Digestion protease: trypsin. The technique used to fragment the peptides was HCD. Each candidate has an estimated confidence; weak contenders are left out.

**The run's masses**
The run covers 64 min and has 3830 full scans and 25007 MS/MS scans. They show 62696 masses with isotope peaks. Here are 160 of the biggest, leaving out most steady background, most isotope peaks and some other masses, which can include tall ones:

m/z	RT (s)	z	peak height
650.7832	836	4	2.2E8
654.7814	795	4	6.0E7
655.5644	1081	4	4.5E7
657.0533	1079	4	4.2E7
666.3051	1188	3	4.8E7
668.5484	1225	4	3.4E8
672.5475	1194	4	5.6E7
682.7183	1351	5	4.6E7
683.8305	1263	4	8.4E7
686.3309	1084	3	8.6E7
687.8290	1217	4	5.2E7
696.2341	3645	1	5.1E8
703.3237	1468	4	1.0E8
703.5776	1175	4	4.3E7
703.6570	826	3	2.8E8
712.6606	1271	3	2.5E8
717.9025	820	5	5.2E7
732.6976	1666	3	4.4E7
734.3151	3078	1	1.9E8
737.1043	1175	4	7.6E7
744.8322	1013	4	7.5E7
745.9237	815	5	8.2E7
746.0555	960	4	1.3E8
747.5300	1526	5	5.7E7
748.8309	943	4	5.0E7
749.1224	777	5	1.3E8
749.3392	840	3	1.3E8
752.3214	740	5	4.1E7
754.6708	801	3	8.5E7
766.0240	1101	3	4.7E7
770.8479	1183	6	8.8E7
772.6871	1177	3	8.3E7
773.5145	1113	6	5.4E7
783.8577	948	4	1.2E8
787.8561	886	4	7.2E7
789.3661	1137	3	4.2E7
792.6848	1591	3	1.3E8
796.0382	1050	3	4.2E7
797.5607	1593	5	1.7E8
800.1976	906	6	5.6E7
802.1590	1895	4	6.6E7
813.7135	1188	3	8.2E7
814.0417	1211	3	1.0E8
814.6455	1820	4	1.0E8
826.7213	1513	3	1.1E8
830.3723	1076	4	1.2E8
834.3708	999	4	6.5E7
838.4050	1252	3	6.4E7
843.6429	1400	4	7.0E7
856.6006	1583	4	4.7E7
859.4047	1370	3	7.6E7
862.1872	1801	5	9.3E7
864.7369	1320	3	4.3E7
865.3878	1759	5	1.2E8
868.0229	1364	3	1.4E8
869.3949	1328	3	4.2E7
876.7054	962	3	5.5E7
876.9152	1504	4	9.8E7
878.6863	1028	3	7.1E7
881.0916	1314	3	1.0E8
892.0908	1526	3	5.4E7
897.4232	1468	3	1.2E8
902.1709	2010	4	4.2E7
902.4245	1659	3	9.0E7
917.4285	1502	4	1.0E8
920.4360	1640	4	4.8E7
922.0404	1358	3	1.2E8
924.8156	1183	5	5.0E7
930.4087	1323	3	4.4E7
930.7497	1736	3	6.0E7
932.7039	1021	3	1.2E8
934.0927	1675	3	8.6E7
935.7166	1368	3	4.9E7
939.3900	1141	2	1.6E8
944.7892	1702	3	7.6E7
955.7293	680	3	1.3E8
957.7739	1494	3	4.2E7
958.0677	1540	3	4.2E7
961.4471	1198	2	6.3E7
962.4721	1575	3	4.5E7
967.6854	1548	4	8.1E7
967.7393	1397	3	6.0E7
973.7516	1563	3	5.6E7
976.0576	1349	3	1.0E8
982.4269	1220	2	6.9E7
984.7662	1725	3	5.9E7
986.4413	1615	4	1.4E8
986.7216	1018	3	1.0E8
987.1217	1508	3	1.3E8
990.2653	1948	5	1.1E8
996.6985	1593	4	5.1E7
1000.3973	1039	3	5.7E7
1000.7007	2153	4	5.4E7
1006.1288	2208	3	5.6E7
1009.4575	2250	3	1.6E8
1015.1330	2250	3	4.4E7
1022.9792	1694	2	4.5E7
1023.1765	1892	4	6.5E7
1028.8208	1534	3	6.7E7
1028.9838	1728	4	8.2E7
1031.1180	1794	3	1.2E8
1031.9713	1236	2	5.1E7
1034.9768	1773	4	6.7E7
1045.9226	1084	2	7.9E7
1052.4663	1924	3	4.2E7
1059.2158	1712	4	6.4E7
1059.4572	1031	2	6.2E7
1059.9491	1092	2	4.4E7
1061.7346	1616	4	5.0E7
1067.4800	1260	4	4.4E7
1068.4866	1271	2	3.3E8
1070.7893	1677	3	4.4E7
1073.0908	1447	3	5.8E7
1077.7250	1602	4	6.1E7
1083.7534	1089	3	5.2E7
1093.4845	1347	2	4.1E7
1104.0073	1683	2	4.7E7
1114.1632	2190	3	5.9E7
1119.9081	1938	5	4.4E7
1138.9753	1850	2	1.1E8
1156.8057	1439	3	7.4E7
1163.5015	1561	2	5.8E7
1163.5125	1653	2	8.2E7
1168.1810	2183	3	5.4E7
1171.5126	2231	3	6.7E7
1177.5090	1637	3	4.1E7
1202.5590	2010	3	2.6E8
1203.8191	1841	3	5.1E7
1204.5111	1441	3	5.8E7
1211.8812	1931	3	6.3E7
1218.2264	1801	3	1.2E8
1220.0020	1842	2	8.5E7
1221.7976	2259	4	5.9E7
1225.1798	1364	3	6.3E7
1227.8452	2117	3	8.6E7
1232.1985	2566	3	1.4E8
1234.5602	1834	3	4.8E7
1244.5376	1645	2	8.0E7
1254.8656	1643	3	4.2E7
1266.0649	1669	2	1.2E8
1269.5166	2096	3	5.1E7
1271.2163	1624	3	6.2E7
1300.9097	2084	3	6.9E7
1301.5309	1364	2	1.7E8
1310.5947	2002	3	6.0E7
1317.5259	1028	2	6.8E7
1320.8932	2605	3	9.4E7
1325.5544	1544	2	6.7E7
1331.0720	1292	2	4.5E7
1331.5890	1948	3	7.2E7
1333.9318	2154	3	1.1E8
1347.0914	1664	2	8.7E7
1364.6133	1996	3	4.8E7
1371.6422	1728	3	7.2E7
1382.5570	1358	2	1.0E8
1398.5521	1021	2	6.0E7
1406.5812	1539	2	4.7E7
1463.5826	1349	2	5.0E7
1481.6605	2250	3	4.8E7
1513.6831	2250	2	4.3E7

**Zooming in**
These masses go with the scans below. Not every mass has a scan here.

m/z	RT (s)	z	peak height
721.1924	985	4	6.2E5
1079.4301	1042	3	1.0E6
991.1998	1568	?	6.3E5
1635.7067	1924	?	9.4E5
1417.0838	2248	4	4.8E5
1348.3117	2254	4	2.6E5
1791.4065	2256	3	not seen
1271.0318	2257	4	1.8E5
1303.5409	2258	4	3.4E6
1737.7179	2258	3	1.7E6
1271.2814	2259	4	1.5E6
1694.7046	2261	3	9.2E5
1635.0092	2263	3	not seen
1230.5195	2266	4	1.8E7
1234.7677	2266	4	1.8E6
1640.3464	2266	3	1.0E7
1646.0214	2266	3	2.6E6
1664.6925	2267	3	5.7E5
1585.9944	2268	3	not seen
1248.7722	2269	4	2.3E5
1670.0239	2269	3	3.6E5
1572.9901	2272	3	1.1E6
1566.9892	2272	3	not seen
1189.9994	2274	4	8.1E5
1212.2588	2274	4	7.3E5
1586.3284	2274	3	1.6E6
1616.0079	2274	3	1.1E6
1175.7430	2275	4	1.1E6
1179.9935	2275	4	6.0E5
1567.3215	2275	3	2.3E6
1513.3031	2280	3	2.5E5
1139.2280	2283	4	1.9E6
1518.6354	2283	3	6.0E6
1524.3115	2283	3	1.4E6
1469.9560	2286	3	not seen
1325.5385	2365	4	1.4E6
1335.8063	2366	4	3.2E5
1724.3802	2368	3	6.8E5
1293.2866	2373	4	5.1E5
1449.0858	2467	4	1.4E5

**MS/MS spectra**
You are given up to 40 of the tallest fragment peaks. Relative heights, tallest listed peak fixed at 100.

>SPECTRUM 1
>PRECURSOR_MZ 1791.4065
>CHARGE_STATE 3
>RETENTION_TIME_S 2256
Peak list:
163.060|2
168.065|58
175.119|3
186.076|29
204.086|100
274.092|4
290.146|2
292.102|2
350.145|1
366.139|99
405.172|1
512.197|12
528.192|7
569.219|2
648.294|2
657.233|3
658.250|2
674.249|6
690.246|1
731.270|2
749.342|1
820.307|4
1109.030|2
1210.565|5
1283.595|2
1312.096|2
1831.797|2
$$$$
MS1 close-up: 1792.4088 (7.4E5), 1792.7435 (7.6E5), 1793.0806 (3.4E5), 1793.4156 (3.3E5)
Interpretation: SLGSGGSVSQLFSNFTGSVDDR carrying about 3155 Da of N-glycan of unsettled composition
Confidence: fairly high
Fragment ions:
175.119,y1
290.146,y2
405.172,y3
648.294,y6
749.342,y7
168.065,HexNAc-2H2O oxonium
186.076,HexNAc-H2O oxonium
204.086,HexNAc oxonium
274.092,NeuAc-H2O oxonium
292.102,NeuAc oxonium
366.139,HexHexNAc oxonium
512.197,HexHexNAcFuc oxonium
528.192,Hex2HexNAc oxonium
657.233,HexHexNAcNeuAc oxonium
1109.030,Y0^2
1210.565,Y1^2
1283.595,Y1+Fuc^2
1312.096,Y2^2

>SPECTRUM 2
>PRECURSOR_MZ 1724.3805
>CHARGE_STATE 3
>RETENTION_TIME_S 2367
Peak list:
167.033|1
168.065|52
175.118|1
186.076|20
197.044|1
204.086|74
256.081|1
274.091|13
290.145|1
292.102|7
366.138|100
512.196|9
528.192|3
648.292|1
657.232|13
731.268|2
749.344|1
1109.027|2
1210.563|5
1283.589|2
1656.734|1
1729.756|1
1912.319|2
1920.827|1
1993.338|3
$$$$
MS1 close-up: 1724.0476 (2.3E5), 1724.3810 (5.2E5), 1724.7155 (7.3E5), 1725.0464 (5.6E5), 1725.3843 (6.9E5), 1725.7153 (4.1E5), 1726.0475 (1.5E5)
Interpretation: not identified

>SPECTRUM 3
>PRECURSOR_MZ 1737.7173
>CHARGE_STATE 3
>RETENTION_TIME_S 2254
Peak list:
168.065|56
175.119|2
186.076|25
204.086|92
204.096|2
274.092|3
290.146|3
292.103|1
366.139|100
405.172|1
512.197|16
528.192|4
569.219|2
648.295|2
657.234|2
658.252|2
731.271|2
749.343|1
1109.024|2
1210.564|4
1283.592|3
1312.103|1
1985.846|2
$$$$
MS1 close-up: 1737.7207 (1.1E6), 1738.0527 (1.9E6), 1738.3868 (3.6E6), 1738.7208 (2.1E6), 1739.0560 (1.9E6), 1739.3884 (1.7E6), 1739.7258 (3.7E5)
Interpretation: SLGSGGSVSQLFSN(+2993.08)FTGSVDDR isolated at M+1
Confidence: fairly high
Fragment ions:
175.119,y1
290.146,y2
405.172,y3
648.295,y6
749.343,y7
168.065,HexNAc-2H2O oxonium
186.076,HexNAc-H2O oxonium
204.086,HexNAc oxonium
274.092,NeuAc-H2O oxonium
292.103,NeuAc oxonium
366.139,HexHexNAc oxonium
512.197,HexHexNAcFuc oxonium
528.192,Hex2HexNAc oxonium
657.234,HexHexNAcNeuAc oxonium
1109.024,Y0^2
1210.564,Y1^2
1283.592,Y1+Fuc^2
1312.103,Y2^2

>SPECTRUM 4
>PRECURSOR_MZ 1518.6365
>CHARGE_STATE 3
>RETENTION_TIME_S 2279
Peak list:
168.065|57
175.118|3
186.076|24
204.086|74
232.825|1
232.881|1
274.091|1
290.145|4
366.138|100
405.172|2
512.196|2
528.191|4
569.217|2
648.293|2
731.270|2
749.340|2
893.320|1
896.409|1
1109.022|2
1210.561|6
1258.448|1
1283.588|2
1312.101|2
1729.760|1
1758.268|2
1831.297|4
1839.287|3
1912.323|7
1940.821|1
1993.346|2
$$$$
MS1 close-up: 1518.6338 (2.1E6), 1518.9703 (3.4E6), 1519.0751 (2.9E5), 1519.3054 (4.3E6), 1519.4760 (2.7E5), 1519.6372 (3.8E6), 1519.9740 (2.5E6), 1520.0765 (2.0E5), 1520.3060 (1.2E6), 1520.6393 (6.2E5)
Interpretation: SLGSGGSVSQLFSN(+2336.85)FTGSVDDR
Confidence: fairly high
Fragment ions:
175.118,y1
290.145,y2
405.172,y3
648.293,y6
749.340,y7
896.409,y8
168.065,HexNAc-2H2O oxonium
186.076,HexNAc-H2O oxonium
204.086,HexNAc oxonium
366.138,HexHexNAc oxonium
512.196,HexHexNAcFuc oxonium
528.191,Hex2HexNAc oxonium
1109.022,Y0^2
1210.561,Y1^2
1283.588,Y1+Fuc^2
1312.101,Y2^2

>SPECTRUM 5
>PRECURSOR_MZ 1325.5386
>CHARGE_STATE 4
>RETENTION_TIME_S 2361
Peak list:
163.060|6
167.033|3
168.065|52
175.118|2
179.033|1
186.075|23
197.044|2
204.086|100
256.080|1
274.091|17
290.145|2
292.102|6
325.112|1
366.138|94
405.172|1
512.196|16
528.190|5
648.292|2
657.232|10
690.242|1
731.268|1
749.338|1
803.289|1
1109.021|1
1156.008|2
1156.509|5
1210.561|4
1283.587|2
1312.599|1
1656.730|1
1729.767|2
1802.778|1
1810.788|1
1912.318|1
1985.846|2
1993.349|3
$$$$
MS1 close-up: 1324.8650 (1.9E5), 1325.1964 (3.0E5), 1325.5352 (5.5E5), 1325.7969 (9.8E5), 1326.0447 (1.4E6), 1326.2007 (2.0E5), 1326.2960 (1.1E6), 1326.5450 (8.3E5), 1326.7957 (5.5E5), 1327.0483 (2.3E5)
Interpretation: SLGSGGSVSQLFSN(+3081.09)FTGSVDDR isolated at M+1
Confidence: fairly high
Fragment ions:
175.118,y1
290.145,y2
405.172,y3
648.292,y6
749.338,y7
168.065,HexNAc-2H2O oxonium
186.075,HexNAc-H2O oxonium
204.086,HexNAc oxonium
274.091,NeuAc-H2O oxonium
292.102,NeuAc oxonium
366.138,HexHexNAc oxonium
512.196,HexHexNAcFuc oxonium
528.190,Hex2HexNAc oxonium
657.232,HexHexNAcNeuAc oxonium
1109.021,Y0^2
1210.561,Y1^2
1283.587,Y1+Fuc^2

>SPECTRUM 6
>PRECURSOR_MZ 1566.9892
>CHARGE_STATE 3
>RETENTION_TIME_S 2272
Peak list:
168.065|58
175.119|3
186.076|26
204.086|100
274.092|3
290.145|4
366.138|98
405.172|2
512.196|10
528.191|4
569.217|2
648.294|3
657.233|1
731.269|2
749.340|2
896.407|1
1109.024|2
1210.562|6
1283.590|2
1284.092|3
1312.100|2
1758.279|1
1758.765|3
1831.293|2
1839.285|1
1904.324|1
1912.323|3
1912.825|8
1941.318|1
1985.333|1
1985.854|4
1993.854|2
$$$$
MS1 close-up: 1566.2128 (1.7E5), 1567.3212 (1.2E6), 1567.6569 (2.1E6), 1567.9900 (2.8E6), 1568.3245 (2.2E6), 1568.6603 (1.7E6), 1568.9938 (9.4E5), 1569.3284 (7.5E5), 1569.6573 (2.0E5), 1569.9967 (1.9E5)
Interpretation: SLGSGGSVSQLFSNFTGSVDDR with an N-glycan of about 2482 Da, composition not settled
Confidence: fairly high
Fragment ions:
175.119,y1
290.145,y2
405.172,y3
648.294,y6
749.340,y7
896.407,y8
168.065,HexNAc-2H2O oxonium
186.076,HexNAc-H2O oxonium
204.086,HexNAc oxonium
274.092,NeuAc-H2O oxonium
366.138,HexHexNAc oxonium
528.191,Hex2HexNAc oxonium
657.233,HexHexNAcNeuAc oxonium
1109.024,Y0^2
1210.562,Y1^2
1312.100,Y2^2

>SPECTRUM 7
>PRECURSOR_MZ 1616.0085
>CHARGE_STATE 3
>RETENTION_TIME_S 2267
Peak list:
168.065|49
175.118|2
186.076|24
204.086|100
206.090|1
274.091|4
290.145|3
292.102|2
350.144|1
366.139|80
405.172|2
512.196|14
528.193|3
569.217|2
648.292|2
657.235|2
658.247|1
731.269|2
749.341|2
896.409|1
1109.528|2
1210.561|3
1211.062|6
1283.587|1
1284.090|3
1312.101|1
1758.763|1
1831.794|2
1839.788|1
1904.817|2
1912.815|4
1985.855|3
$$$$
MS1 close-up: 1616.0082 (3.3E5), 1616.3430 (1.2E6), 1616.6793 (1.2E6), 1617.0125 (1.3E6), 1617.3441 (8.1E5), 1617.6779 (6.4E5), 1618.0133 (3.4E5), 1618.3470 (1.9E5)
Interpretation: SLGSGGSVSQLFSN(+2627.95)FTGSVDDR isolated at M+1
Confidence: fairly high
Fragment ions:
175.118,y1
290.145,y2
405.172,y3
648.292,y6
749.341,y7
896.409,y8
168.065,HexNAc-2H2O oxonium
186.076,HexNAc-H2O oxonium
204.086,HexNAc oxonium
274.091,NeuAc-H2O oxonium
292.102,NeuAc oxonium
366.139,HexHexNAc oxonium
512.196,HexHexNAcFuc oxonium
528.193,Hex2HexNAc oxonium
657.235,HexHexNAcNeuAc oxonium
1210.561,Y1^2
1283.587,Y1+Fuc^2
1312.101,Y2^2
1211.062,Y1^2 isotope
1284.090,Y1+Fuc^2 isotope

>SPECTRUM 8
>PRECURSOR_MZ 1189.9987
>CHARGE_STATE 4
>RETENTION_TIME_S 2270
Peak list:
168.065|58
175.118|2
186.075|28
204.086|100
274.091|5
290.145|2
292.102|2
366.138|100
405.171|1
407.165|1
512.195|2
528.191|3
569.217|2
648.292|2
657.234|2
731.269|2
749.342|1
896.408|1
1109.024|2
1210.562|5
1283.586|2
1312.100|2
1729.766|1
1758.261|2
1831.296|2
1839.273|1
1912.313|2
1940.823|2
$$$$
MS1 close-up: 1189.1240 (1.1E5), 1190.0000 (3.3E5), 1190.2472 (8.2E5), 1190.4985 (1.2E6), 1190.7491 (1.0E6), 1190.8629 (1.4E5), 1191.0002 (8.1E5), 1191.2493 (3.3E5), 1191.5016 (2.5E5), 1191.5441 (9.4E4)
Interpretation: SLGSGGSVSQLFSNFTGSVDDR plus an N-glycan near 2540 Da; its composition is open
Confidence: fairly high
Fragment ions:
175.118,y1
290.145,y2
405.171,y3
648.292,y6
749.342,y7
896.408,y8
168.065,HexNAc-2H2O oxonium
186.075,HexNAc-H2O oxonium
204.086,HexNAc oxonium
366.138,HexHexNAc oxonium
512.195,HexHexNAcFuc oxonium
528.191,Hex2HexNAc oxonium
1109.024,Y0^2
1210.562,Y1^2
1283.586,Y1+Fuc^2
1312.100,Y2^2

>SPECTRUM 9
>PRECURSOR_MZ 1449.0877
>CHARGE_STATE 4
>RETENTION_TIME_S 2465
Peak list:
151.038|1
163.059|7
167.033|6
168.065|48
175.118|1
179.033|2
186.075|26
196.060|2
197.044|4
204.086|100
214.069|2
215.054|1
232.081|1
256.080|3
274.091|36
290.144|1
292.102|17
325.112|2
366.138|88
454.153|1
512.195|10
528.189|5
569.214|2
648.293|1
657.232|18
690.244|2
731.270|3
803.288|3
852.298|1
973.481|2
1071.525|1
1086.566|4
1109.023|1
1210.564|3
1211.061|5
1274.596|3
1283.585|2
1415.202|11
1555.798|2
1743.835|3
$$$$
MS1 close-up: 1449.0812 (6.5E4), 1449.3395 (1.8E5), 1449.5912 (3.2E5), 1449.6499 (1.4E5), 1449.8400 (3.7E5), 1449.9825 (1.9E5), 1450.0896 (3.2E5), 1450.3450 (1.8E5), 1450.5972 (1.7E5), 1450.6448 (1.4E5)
Interpretation: no peptide assigned

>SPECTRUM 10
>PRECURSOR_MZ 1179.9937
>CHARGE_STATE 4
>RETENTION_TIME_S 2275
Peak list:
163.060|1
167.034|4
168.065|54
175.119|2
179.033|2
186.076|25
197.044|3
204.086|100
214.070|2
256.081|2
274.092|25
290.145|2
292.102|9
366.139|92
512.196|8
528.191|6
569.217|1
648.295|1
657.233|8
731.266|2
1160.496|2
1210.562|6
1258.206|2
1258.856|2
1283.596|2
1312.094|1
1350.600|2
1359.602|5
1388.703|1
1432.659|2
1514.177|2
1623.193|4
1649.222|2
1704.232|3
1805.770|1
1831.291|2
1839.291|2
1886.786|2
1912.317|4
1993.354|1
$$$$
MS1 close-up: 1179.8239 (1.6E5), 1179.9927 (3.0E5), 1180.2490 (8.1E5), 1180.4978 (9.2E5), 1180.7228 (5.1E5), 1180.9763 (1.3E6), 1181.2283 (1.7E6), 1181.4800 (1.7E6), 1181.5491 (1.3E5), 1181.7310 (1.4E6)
Interpretation: none found

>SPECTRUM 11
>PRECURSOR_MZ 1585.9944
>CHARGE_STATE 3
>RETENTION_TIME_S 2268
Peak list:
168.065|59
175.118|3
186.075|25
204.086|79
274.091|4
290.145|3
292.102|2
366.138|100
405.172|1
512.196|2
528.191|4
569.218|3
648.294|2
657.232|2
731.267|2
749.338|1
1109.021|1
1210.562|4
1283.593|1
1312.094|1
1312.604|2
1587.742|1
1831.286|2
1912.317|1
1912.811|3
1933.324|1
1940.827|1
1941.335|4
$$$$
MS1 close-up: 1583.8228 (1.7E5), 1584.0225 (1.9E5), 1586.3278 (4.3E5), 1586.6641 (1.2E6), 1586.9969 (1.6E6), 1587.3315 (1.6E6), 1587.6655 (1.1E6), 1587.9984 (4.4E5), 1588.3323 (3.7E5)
Interpretation: SLGSGGSVSQLFSNFTGSVDDR, glycosylated (about 2538 Da of glycan, composition uncertain), taking the precursor as the M+1 isotope peak
Confidence: fairly high
Fragment ions:
175.118,y1
290.145,y2
405.172,y3
648.294,y6
749.338,y7
168.065,HexNAc-2H2O oxonium
186.075,HexNAc-H2O oxonium
204.086,HexNAc oxonium
274.091,NeuAc-H2O oxonium
292.102,NeuAc oxonium
366.138,HexHexNAc oxonium
512.196,HexHexNAcFuc oxonium
528.191,Hex2HexNAc oxonium
657.232,HexHexNAcNeuAc oxonium
1109.021,Y0^2
1210.562,Y1^2
1283.593,Y1+Fuc^2
1312.094,Y2^2
1312.604,Y2^2 isotope

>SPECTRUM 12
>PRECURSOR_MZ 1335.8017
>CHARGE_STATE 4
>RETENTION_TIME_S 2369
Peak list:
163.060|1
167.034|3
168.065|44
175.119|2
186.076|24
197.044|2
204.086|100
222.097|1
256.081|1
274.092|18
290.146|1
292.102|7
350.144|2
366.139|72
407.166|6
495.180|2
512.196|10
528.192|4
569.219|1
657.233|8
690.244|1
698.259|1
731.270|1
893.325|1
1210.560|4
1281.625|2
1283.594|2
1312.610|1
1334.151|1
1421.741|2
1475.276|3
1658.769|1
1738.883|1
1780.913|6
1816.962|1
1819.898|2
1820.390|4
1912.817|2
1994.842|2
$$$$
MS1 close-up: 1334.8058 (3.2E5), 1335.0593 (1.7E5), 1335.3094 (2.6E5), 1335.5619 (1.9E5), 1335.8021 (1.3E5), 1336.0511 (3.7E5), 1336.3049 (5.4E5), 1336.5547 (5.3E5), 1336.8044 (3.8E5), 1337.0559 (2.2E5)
Interpretation: unidentified

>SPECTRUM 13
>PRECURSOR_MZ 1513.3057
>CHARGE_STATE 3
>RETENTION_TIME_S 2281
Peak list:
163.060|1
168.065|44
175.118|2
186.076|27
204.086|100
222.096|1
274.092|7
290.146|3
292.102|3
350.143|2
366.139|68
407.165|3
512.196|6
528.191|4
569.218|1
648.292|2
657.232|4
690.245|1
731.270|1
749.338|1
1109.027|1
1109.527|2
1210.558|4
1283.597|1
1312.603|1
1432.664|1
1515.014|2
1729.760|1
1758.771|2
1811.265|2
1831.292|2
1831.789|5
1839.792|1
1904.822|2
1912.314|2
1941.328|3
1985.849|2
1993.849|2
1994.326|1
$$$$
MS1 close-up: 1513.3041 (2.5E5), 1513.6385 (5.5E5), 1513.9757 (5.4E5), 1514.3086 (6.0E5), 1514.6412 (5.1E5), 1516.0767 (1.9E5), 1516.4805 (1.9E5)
Interpretation: unknown

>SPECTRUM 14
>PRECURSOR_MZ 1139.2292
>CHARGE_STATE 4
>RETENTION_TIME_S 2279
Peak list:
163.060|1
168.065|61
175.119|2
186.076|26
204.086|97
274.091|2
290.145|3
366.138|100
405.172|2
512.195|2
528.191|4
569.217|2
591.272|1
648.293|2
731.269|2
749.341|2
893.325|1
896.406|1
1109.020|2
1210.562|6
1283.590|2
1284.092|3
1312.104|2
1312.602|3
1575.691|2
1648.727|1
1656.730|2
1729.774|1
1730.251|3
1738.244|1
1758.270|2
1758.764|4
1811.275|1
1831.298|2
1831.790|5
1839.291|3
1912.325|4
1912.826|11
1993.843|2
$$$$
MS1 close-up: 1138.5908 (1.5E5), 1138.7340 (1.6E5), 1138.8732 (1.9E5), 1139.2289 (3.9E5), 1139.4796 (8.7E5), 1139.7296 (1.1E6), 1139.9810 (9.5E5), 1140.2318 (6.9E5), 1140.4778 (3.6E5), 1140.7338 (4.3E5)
Interpretation: SLGSGGSVSQLFSN(+2336.85)FTGSVDDR
Confidence: fairly high
Fragment ions:
175.119,y1
290.145,y2
405.172,y3
591.272,y5
648.293,y6
749.341,y7
896.406,y8
168.065,HexNAc-2H2O oxonium
186.076,HexNAc-H2O oxonium
204.086,HexNAc oxonium
366.138,HexHexNAc oxonium
512.195,HexHexNAcFuc oxonium
528.191,Hex2HexNAc oxonium
1109.020,Y0^2
1210.562,Y1^2
1283.590,Y1+Fuc^2
1312.104,Y2^2
1284.092,Y1+Fuc^2 isotope
1312.602,Y2^2 isotope

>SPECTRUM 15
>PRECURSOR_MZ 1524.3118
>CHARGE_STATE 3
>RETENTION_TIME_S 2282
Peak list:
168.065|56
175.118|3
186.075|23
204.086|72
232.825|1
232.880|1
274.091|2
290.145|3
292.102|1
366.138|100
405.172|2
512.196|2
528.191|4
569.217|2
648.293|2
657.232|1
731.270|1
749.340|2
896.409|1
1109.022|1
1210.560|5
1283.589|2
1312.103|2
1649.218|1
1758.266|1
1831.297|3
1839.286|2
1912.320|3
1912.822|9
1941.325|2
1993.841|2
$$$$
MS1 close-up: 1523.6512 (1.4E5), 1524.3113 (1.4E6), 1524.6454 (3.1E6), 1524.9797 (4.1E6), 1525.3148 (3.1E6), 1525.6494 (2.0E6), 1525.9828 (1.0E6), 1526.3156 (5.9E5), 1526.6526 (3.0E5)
Interpretation: SLGSGGSVSQLFSNFTGSVDDR, glycosylated (about 2353 Da of glycan, composition uncertain), taking the precursor as the M+1 isotope peak
Confidence: fairly high
Fragment ions:
175.118,y1
290.145,y2
405.172,y3
648.293,y6
749.340,y7
896.409,y8
168.065,HexNAc-2H2O oxonium
186.075,HexNAc-H2O oxonium
204.086,HexNAc oxonium
366.138,HexHexNAc oxonium
528.191,Hex2HexNAc oxonium
1109.022,Y0^2
1210.560,Y1^2
1312.103,Y2^2

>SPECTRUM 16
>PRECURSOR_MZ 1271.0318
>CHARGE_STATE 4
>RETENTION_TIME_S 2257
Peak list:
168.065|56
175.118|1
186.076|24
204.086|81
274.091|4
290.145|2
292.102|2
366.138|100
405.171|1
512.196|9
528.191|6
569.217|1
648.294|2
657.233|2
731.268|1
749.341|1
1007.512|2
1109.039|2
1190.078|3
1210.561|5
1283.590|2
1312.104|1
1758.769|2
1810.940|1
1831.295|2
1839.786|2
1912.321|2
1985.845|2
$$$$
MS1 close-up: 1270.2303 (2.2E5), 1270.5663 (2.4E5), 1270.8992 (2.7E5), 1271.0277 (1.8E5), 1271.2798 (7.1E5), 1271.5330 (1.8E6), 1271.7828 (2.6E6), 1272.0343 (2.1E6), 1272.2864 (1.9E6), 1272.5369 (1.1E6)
Interpretation: SLGSGGSVSQLFSNFTGSVDDR carrying about 2864 Da of N-glycan of unsettled composition
Confidence: fairly high
Fragment ions:
175.118,y1
290.145,y2
405.171,y3
648.294,y6
749.341,y7
168.065,HexNAc-2H2O oxonium
186.076,HexNAc-H2O oxonium
204.086,HexNAc oxonium
366.138,HexHexNAc oxonium
512.196,HexHexNAcFuc oxonium
528.191,Hex2HexNAc oxonium
1210.561,Y1^2
1283.590,Y1+Fuc^2
1312.104,Y2^2

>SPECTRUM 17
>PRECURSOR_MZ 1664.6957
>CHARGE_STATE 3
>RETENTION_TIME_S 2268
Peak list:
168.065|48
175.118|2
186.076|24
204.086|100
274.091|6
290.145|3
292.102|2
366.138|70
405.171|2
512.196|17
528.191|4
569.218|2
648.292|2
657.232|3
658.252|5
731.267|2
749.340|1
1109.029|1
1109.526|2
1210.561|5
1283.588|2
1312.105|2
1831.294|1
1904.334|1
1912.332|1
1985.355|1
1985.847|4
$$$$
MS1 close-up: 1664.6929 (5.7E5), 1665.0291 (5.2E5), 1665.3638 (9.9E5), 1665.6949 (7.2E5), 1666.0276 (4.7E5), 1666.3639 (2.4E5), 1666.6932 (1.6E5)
Interpretation: SLGSGGSVSQLFSNFTGSVDDR plus an N-glycan near 2774 Da; its composition is open, taking the precursor as the M+1 isotope peak
Confidence: fairly high
Fragment ions:
175.118,y1
290.145,y2
405.171,y3
648.292,y6
749.340,y7
168.065,HexNAc-2H2O oxonium
186.076,HexNAc-H2O oxonium
204.086,HexNAc oxonium
274.091,NeuAc-H2O oxonium
292.102,NeuAc oxonium
366.138,HexHexNAc oxonium
512.196,HexHexNAcFuc oxonium
528.191,Hex2HexNAc oxonium
657.232,HexHexNAcNeuAc oxonium
1109.029,Y0^2
1210.561,Y1^2
1283.588,Y1+Fuc^2
1312.105,Y2^2
1109.526,Y0^2 isotope

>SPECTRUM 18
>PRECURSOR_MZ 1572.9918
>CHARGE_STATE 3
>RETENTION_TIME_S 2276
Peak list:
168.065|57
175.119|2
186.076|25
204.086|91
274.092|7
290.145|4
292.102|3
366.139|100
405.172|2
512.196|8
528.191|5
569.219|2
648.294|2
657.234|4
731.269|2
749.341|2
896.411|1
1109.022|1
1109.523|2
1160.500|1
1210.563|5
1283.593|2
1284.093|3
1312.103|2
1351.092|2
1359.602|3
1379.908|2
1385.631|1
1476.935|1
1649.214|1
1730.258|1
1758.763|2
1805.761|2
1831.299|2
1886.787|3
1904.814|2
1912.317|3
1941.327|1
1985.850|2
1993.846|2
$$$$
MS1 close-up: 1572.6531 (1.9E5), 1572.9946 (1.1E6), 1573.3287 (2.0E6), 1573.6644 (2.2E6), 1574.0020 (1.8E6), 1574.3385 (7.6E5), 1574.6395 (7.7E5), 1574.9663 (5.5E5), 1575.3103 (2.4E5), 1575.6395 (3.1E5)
Interpretation: SLGSGGSVSQLFSNFTGSVDDR plus an N-glycan near 2499 Da; its composition is open, taking the precursor as the M+1 isotope peak
Confidence: fairly high
Fragment ions:
175.119,y1
290.145,y2
405.172,y3
648.294,y6
749.341,y7
896.411,y8
168.065,HexNAc-2H2O oxonium
186.076,HexNAc-H2O oxonium
204.086,HexNAc oxonium
366.139,HexHexNAc oxonium
512.196,HexHexNAcFuc oxonium
528.191,Hex2HexNAc oxonium
1109.022,Y0^2
1210.563,Y1^2
1283.593,Y1+Fuc^2
1312.103,Y2^2
1109.523,Y0^2 isotope
1284.093,Y1+Fuc^2 isotope

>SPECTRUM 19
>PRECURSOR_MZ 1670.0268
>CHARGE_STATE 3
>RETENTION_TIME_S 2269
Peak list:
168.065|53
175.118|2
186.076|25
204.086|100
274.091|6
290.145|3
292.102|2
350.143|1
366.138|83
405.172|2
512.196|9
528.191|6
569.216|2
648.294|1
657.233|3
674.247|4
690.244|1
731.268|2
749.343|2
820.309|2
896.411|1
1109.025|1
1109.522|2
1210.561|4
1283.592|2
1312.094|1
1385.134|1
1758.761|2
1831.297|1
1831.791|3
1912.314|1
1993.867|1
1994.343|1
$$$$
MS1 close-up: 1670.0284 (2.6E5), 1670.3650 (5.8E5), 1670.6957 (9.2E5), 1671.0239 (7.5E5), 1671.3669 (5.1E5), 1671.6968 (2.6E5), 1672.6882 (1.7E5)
Interpretation: SLGSGGSVSQLFSN(+2790.00)FTGSVDDR isolated at M+1
Confidence: fairly high
Fragment ions:
175.118,y1
290.145,y2
405.172,y3
648.294,y6
749.343,y7
896.411,y8
168.065,HexNAc-2H2O oxonium
186.076,HexNAc-H2O oxonium
204.086,HexNAc oxonium
274.091,NeuAc-H2O oxonium
292.102,NeuAc oxonium
366.138,HexHexNAc oxonium
512.196,HexHexNAcFuc oxonium
528.191,Hex2HexNAc oxonium
657.233,HexHexNAcNeuAc oxonium
1109.025,Y0^2
1210.561,Y1^2
1283.592,Y1+Fuc^2
1312.094,Y2^2
1385.134,Y2+Fuc^2
1109.522,Y0^2 isotope

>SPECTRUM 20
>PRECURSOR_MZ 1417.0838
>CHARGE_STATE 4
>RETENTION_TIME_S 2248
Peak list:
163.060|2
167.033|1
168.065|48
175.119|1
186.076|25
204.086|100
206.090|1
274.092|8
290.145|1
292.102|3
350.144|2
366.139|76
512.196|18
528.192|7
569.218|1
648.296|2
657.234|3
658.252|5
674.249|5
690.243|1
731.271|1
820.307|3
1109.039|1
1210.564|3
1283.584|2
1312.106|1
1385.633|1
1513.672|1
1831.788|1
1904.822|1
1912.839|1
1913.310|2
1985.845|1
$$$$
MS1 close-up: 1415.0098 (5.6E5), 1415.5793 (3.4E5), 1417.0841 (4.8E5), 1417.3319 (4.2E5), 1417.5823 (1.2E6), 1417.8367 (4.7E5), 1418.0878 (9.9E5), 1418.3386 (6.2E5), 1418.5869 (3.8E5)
Interpretation: unidentified

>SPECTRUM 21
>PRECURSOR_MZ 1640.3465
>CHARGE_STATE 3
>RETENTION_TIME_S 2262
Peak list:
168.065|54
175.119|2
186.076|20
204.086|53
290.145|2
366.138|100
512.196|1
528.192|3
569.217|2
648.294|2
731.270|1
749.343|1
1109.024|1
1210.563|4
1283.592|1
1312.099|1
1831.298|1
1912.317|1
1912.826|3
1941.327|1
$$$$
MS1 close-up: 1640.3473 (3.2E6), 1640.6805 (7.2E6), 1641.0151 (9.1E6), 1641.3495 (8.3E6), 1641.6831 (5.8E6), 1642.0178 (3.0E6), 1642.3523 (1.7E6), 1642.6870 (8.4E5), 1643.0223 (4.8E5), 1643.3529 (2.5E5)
Interpretation: no peptide assigned

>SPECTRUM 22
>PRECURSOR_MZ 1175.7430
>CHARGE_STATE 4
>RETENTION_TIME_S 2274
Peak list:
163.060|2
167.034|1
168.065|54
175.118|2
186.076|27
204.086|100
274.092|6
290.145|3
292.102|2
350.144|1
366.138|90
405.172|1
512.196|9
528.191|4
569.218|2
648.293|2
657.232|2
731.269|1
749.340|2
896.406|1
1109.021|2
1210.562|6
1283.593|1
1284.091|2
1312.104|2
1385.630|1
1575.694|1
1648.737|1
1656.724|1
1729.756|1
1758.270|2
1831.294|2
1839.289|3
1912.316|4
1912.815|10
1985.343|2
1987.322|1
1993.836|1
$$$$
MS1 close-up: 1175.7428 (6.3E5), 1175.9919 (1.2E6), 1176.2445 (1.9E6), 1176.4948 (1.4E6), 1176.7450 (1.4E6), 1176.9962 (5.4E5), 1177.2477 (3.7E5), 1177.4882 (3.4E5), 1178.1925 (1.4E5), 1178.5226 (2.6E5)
Interpretation: SLGSGGSVSQLFSNFTGSVDDR, glycosylated (about 2483 Da of glycan, composition uncertain)
Confidence: fairly high
Fragment ions:
175.118,y1
290.145,y2
405.172,y3
648.293,y6
749.340,y7
896.406,y8
168.065,HexNAc-2H2O oxonium
186.076,HexNAc-H2O oxonium
204.086,HexNAc oxonium
366.138,HexHexNAc oxonium
512.196,HexHexNAcFuc oxonium
528.191,Hex2HexNAc oxonium
1109.021,Y0^2
1210.562,Y1^2
1283.593,Y1+Fuc^2
1312.104,Y2^2
1284.091,Y1+Fuc^2 isotope

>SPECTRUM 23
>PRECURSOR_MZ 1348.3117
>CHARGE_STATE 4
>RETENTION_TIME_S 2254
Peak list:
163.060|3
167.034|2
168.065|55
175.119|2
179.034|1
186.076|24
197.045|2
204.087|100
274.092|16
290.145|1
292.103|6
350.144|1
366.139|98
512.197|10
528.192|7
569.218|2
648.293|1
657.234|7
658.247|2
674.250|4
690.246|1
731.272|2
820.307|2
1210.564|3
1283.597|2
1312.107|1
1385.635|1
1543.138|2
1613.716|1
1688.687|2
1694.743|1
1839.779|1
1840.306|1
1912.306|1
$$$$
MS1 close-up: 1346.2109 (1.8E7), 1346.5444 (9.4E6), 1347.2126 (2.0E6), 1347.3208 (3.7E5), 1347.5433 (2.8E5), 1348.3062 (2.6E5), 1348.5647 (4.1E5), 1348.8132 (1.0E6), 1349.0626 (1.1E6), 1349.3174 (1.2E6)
Interpretation: no peptide assigned

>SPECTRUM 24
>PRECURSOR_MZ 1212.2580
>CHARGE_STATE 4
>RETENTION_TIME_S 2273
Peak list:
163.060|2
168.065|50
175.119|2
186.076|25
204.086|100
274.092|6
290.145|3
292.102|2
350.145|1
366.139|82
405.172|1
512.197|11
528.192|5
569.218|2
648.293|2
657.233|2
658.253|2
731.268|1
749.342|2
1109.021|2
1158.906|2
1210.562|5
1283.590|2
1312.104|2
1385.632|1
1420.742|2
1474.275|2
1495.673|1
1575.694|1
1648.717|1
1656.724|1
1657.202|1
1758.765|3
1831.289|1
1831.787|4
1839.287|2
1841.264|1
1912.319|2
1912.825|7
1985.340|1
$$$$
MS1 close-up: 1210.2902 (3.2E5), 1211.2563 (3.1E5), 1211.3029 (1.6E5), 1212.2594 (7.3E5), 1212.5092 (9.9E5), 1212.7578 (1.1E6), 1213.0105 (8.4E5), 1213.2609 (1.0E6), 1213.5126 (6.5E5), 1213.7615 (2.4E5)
Interpretation: SLGSGGSVSQLFSN(+2627.95)FTGSVDDR isolated at M+1
Confidence: fairly high
Fragment ions:
175.119,y1
290.145,y2
405.172,y3
648.293,y6
749.342,y7
168.065,HexNAc-2H2O oxonium
186.076,HexNAc-H2O oxonium
204.086,HexNAc oxonium
274.092,NeuAc-H2O oxonium
292.102,NeuAc oxonium
366.139,HexHexNAc oxonium
512.197,HexHexNAcFuc oxonium
528.192,Hex2HexNAc oxonium
657.233,HexHexNAcNeuAc oxonium
1109.021,Y0^2
1210.562,Y1^2
1283.590,Y1+Fuc^2
1312.104,Y2^2

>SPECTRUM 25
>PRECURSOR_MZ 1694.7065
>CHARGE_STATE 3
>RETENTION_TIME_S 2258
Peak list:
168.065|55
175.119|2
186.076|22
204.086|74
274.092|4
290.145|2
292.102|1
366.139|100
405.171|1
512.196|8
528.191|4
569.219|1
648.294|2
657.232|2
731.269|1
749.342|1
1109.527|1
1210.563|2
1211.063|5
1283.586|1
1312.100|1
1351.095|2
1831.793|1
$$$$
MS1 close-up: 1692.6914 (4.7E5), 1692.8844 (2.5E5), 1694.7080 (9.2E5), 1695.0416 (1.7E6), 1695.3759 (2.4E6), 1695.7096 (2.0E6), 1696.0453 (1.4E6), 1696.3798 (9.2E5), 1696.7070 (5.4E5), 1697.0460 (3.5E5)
Interpretation: SLGSGGSVSQLFSNFTGSVDDR carrying about 2864 Da of N-glycan of unsettled composition, taking the precursor as the M+1 isotope peak
Confidence: fairly high
Fragment ions:
175.119,y1
290.145,y2
405.171,y3
648.294,y6
749.342,y7
168.065,HexNAc-2H2O oxonium
186.076,HexNAc-H2O oxonium
204.086,HexNAc oxonium
366.139,HexHexNAc oxonium
512.196,HexHexNAcFuc oxonium
528.191,Hex2HexNAc oxonium
1210.563,Y1^2
1283.586,Y1+Fuc^2
1312.100,Y2^2
1211.063,Y1^2 isotope

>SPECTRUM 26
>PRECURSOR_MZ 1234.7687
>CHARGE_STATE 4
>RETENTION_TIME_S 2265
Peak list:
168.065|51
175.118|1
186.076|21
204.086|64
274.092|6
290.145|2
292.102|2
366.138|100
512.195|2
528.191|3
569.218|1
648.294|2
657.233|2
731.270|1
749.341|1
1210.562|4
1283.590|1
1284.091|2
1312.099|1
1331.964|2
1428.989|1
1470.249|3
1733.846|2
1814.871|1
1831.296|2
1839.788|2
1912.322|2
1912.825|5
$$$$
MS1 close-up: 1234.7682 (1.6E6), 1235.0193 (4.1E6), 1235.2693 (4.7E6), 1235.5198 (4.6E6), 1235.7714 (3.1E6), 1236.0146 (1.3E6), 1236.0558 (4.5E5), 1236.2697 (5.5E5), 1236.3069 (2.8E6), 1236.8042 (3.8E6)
Interpretation: none found

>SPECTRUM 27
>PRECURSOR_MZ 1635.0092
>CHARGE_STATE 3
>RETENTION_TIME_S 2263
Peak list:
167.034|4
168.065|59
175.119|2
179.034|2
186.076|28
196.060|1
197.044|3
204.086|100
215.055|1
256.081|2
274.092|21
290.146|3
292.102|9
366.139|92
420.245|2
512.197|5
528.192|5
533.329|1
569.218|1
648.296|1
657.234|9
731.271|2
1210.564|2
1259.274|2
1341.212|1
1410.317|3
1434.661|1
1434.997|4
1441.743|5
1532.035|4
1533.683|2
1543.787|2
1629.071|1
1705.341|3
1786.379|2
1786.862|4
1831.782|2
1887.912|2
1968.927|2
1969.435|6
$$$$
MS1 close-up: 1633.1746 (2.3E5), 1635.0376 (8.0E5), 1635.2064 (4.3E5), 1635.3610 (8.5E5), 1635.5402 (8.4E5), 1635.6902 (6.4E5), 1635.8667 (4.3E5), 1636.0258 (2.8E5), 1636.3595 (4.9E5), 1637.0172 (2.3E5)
Interpretation: not identified

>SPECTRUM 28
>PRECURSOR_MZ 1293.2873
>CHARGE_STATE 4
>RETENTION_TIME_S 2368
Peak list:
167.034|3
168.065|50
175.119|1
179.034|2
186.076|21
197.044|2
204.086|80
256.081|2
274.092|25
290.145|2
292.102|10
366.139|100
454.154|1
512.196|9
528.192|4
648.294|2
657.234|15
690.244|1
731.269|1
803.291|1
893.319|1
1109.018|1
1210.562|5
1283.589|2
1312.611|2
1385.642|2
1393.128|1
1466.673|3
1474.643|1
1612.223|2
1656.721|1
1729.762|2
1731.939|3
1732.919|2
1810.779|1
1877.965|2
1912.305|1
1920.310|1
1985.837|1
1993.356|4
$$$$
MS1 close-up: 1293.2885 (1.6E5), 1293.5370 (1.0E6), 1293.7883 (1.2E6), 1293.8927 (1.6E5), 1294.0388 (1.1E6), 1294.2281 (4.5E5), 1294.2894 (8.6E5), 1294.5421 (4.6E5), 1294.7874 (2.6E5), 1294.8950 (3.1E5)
Interpretation: unassigned

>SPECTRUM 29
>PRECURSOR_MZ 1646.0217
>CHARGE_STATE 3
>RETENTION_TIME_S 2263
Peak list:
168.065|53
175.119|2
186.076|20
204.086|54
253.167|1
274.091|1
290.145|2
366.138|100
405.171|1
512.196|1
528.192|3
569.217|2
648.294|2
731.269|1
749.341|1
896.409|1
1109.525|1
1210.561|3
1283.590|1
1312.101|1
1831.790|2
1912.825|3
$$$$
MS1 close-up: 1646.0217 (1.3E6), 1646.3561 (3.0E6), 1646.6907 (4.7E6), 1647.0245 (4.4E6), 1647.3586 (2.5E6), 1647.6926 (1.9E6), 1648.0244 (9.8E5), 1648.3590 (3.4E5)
Interpretation: SLGSGGSVSQLFSNFTGSVDDR, glycosylated (about 2718 Da of glycan, composition uncertain), taking the precursor as the M+1 isotope peak
Confidence: fairly high
Fragment ions:
175.119,y1
290.145,y2
405.171,y3
648.294,y6
749.341,y7
896.409,y8
168.065,HexNAc-2H2O oxonium
186.076,HexNAc-H2O oxonium
204.086,HexNAc oxonium
366.138,HexHexNAc oxonium
528.192,Hex2HexNAc oxonium
1210.561,Y1^2
1312.101,Y2^2

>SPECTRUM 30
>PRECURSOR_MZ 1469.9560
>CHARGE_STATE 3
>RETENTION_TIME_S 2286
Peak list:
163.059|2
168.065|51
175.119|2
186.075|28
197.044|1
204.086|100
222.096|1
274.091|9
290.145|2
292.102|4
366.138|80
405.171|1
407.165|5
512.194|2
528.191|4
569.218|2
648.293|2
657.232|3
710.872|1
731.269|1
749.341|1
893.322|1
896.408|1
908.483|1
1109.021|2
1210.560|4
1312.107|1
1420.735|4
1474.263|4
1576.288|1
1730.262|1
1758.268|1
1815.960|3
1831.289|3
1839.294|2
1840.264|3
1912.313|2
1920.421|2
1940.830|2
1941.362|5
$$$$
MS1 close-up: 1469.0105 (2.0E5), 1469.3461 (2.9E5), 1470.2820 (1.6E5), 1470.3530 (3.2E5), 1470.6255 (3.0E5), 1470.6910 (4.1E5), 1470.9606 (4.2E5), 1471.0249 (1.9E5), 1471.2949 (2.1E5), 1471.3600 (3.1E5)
Interpretation: SLGSGGSVSQLFSN(+2188.78)FTGSVDDR isolated at M+2
Confidence: fairly high
Fragment ions:
175.119,y1
290.145,y2
405.171,y3
648.293,y6
749.341,y7
896.408,y8
168.065,HexNAc-2H2O oxonium
186.075,HexNAc-H2O oxonium
204.086,HexNAc oxonium
274.091,NeuAc-H2O oxonium
292.102,NeuAc oxonium
366.138,HexHexNAc oxonium
512.194,HexHexNAcFuc oxonium
528.191,Hex2HexNAc oxonium
657.232,HexHexNAcNeuAc oxonium
1109.021,Y0^2
1210.560,Y1^2
1312.107,Y2^2

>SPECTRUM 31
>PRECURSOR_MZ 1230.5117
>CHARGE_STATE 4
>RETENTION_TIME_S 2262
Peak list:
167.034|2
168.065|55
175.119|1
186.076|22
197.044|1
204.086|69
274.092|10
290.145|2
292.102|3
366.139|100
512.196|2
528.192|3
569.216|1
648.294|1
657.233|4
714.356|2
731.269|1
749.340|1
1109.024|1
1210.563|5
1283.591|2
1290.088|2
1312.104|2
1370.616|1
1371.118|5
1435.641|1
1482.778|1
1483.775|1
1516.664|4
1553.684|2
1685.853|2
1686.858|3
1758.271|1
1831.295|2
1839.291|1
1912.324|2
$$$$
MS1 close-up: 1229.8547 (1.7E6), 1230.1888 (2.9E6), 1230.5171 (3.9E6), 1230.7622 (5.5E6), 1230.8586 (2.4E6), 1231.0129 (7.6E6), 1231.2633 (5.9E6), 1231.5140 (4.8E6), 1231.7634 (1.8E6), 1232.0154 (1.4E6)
Interpretation: no reliable match

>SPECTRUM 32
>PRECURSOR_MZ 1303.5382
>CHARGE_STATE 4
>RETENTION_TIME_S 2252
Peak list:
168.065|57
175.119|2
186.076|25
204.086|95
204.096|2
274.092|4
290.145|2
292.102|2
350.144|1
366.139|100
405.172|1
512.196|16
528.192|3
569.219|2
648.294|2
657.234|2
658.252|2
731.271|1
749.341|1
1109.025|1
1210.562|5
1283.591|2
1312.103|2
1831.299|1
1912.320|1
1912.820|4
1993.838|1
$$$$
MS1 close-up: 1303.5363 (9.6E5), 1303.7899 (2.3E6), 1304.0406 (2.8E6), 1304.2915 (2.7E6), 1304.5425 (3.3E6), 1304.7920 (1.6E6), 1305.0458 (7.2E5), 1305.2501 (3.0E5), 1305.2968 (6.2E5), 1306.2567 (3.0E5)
Interpretation: SLGSGGSVSQLFSN(+2993.08)FTGSVDDR isolated at M+1
Confidence: fairly high
Fragment ions:
175.119,y1
290.145,y2
405.172,y3
648.294,y6
749.341,y7
168.065,HexNAc-2H2O oxonium
186.076,HexNAc-H2O oxonium
204.086,HexNAc oxonium
274.092,NeuAc-H2O oxonium
292.102,NeuAc oxonium
366.139,HexHexNAc oxonium
512.196,HexHexNAcFuc oxonium
528.192,Hex2HexNAc oxonium
657.234,HexHexNAcNeuAc oxonium
1109.025,Y0^2
1210.562,Y1^2
1283.591,Y1+Fuc^2
1312.103,Y2^2

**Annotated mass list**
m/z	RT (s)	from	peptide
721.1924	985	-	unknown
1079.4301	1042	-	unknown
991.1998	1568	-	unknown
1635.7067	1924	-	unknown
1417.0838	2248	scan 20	unknown
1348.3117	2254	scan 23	unknown
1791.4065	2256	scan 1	SLGSGGSVSQLFSNFTGSVDDR plus an N-glycan near 3155 Da; its composition is open
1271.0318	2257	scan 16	SLGSGGSVSQLFSNFTGSVDDR with an N-glycan of about 2864 Da, composition not settled
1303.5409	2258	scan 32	SLGSGGSVSQLFSN(+2993.08)FTGSVDDR isolated at M+1
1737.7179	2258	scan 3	SLGSGGSVSQLFSN(+2993.08)FTGSVDDR isolated at M+1
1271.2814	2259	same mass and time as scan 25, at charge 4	SLGSGGSVSQLFSNFTGSVDDR plus an N-glycan near 2864 Da; its composition is open, taking the precursor as the M+1 isotope peak
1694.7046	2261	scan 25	SLGSGGSVSQLFSNFTGSVDDR, glycosylated (about 2864 Da of glycan, composition uncertain), taking the precursor as the M+1 isotope peak
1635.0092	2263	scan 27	unknown
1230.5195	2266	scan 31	unknown
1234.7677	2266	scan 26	unknown
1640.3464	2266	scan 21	unknown
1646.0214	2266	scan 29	SLGSGGSVSQLFSNFTGSVDDR with an N-glycan of about 2718 Da, composition not settled, taking the precursor as the M+1 isotope peak
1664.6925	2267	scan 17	SLGSGGSVSQLFSNFTGSVDDR with an N-glycan of about 2774 Da, composition not settled, taking the precursor as the M+1 isotope peak
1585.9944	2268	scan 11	SLGSGGSVSQLFSNFTGSVDDR, glycosylated (about 2538 Da of glycan, composition uncertain), taking the precursor as the M+1 isotope peak
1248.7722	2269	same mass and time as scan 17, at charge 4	SLGSGGSVSQLFSNFTGSVDDR, glycosylated (about 2774 Da of glycan, composition uncertain), taking the precursor as the M+1 isotope peak
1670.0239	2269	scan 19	SLGSGGSVSQLFSN(+2790.00)FTGSVDDR isolated at M+1
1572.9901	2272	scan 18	SLGSGGSVSQLFSNFTGSVDDR with an N-glycan of about 2499 Da, composition not settled, taking the precursor as the M+1 isotope peak
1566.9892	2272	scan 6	SLGSGGSVSQLFSNFTGSVDDR, glycosylated (about 2482 Da of glycan, composition uncertain)
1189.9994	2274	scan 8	SLGSGGSVSQLFSNFTGSVDDR plus an N-glycan near 2540 Da; its composition is open
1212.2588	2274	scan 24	SLGSGGSVSQLFSN(+2627.95)FTGSVDDR isolated at M+1
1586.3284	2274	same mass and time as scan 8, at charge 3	SLGSGGSVSQLFSNFTGSVDDR, glycosylated (about 2540 Da of glycan, composition uncertain)
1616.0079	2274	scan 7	SLGSGGSVSQLFSN(+2627.95)FTGSVDDR isolated at M+1
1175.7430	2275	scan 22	SLGSGGSVSQLFSNFTGSVDDR, glycosylated (about 2483 Da of glycan, composition uncertain)
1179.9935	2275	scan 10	unknown
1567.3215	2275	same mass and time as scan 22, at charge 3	SLGSGGSVSQLFSNFTGSVDDR, glycosylated (about 2483 Da of glycan, composition uncertain)
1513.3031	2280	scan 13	unknown
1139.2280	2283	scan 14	SLGSGGSVSQLFSN(+2336.85)FTGSVDDR
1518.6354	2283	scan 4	SLGSGGSVSQLFSN(+2336.85)FTGSVDDR
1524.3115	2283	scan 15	SLGSGGSVSQLFSNFTGSVDDR carrying about 2353 Da of N-glycan of unsettled composition, taking the precursor as the M+1 isotope peak
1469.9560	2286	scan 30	SLGSGGSVSQLFSN(+2188.78)FTGSVDDR isolated at M+2
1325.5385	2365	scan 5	SLGSGGSVSQLFSN(+3081.09)FTGSVDDR isolated at M+1
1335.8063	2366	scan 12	unknown
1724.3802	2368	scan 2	unknown
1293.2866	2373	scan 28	unknown
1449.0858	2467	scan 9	unknown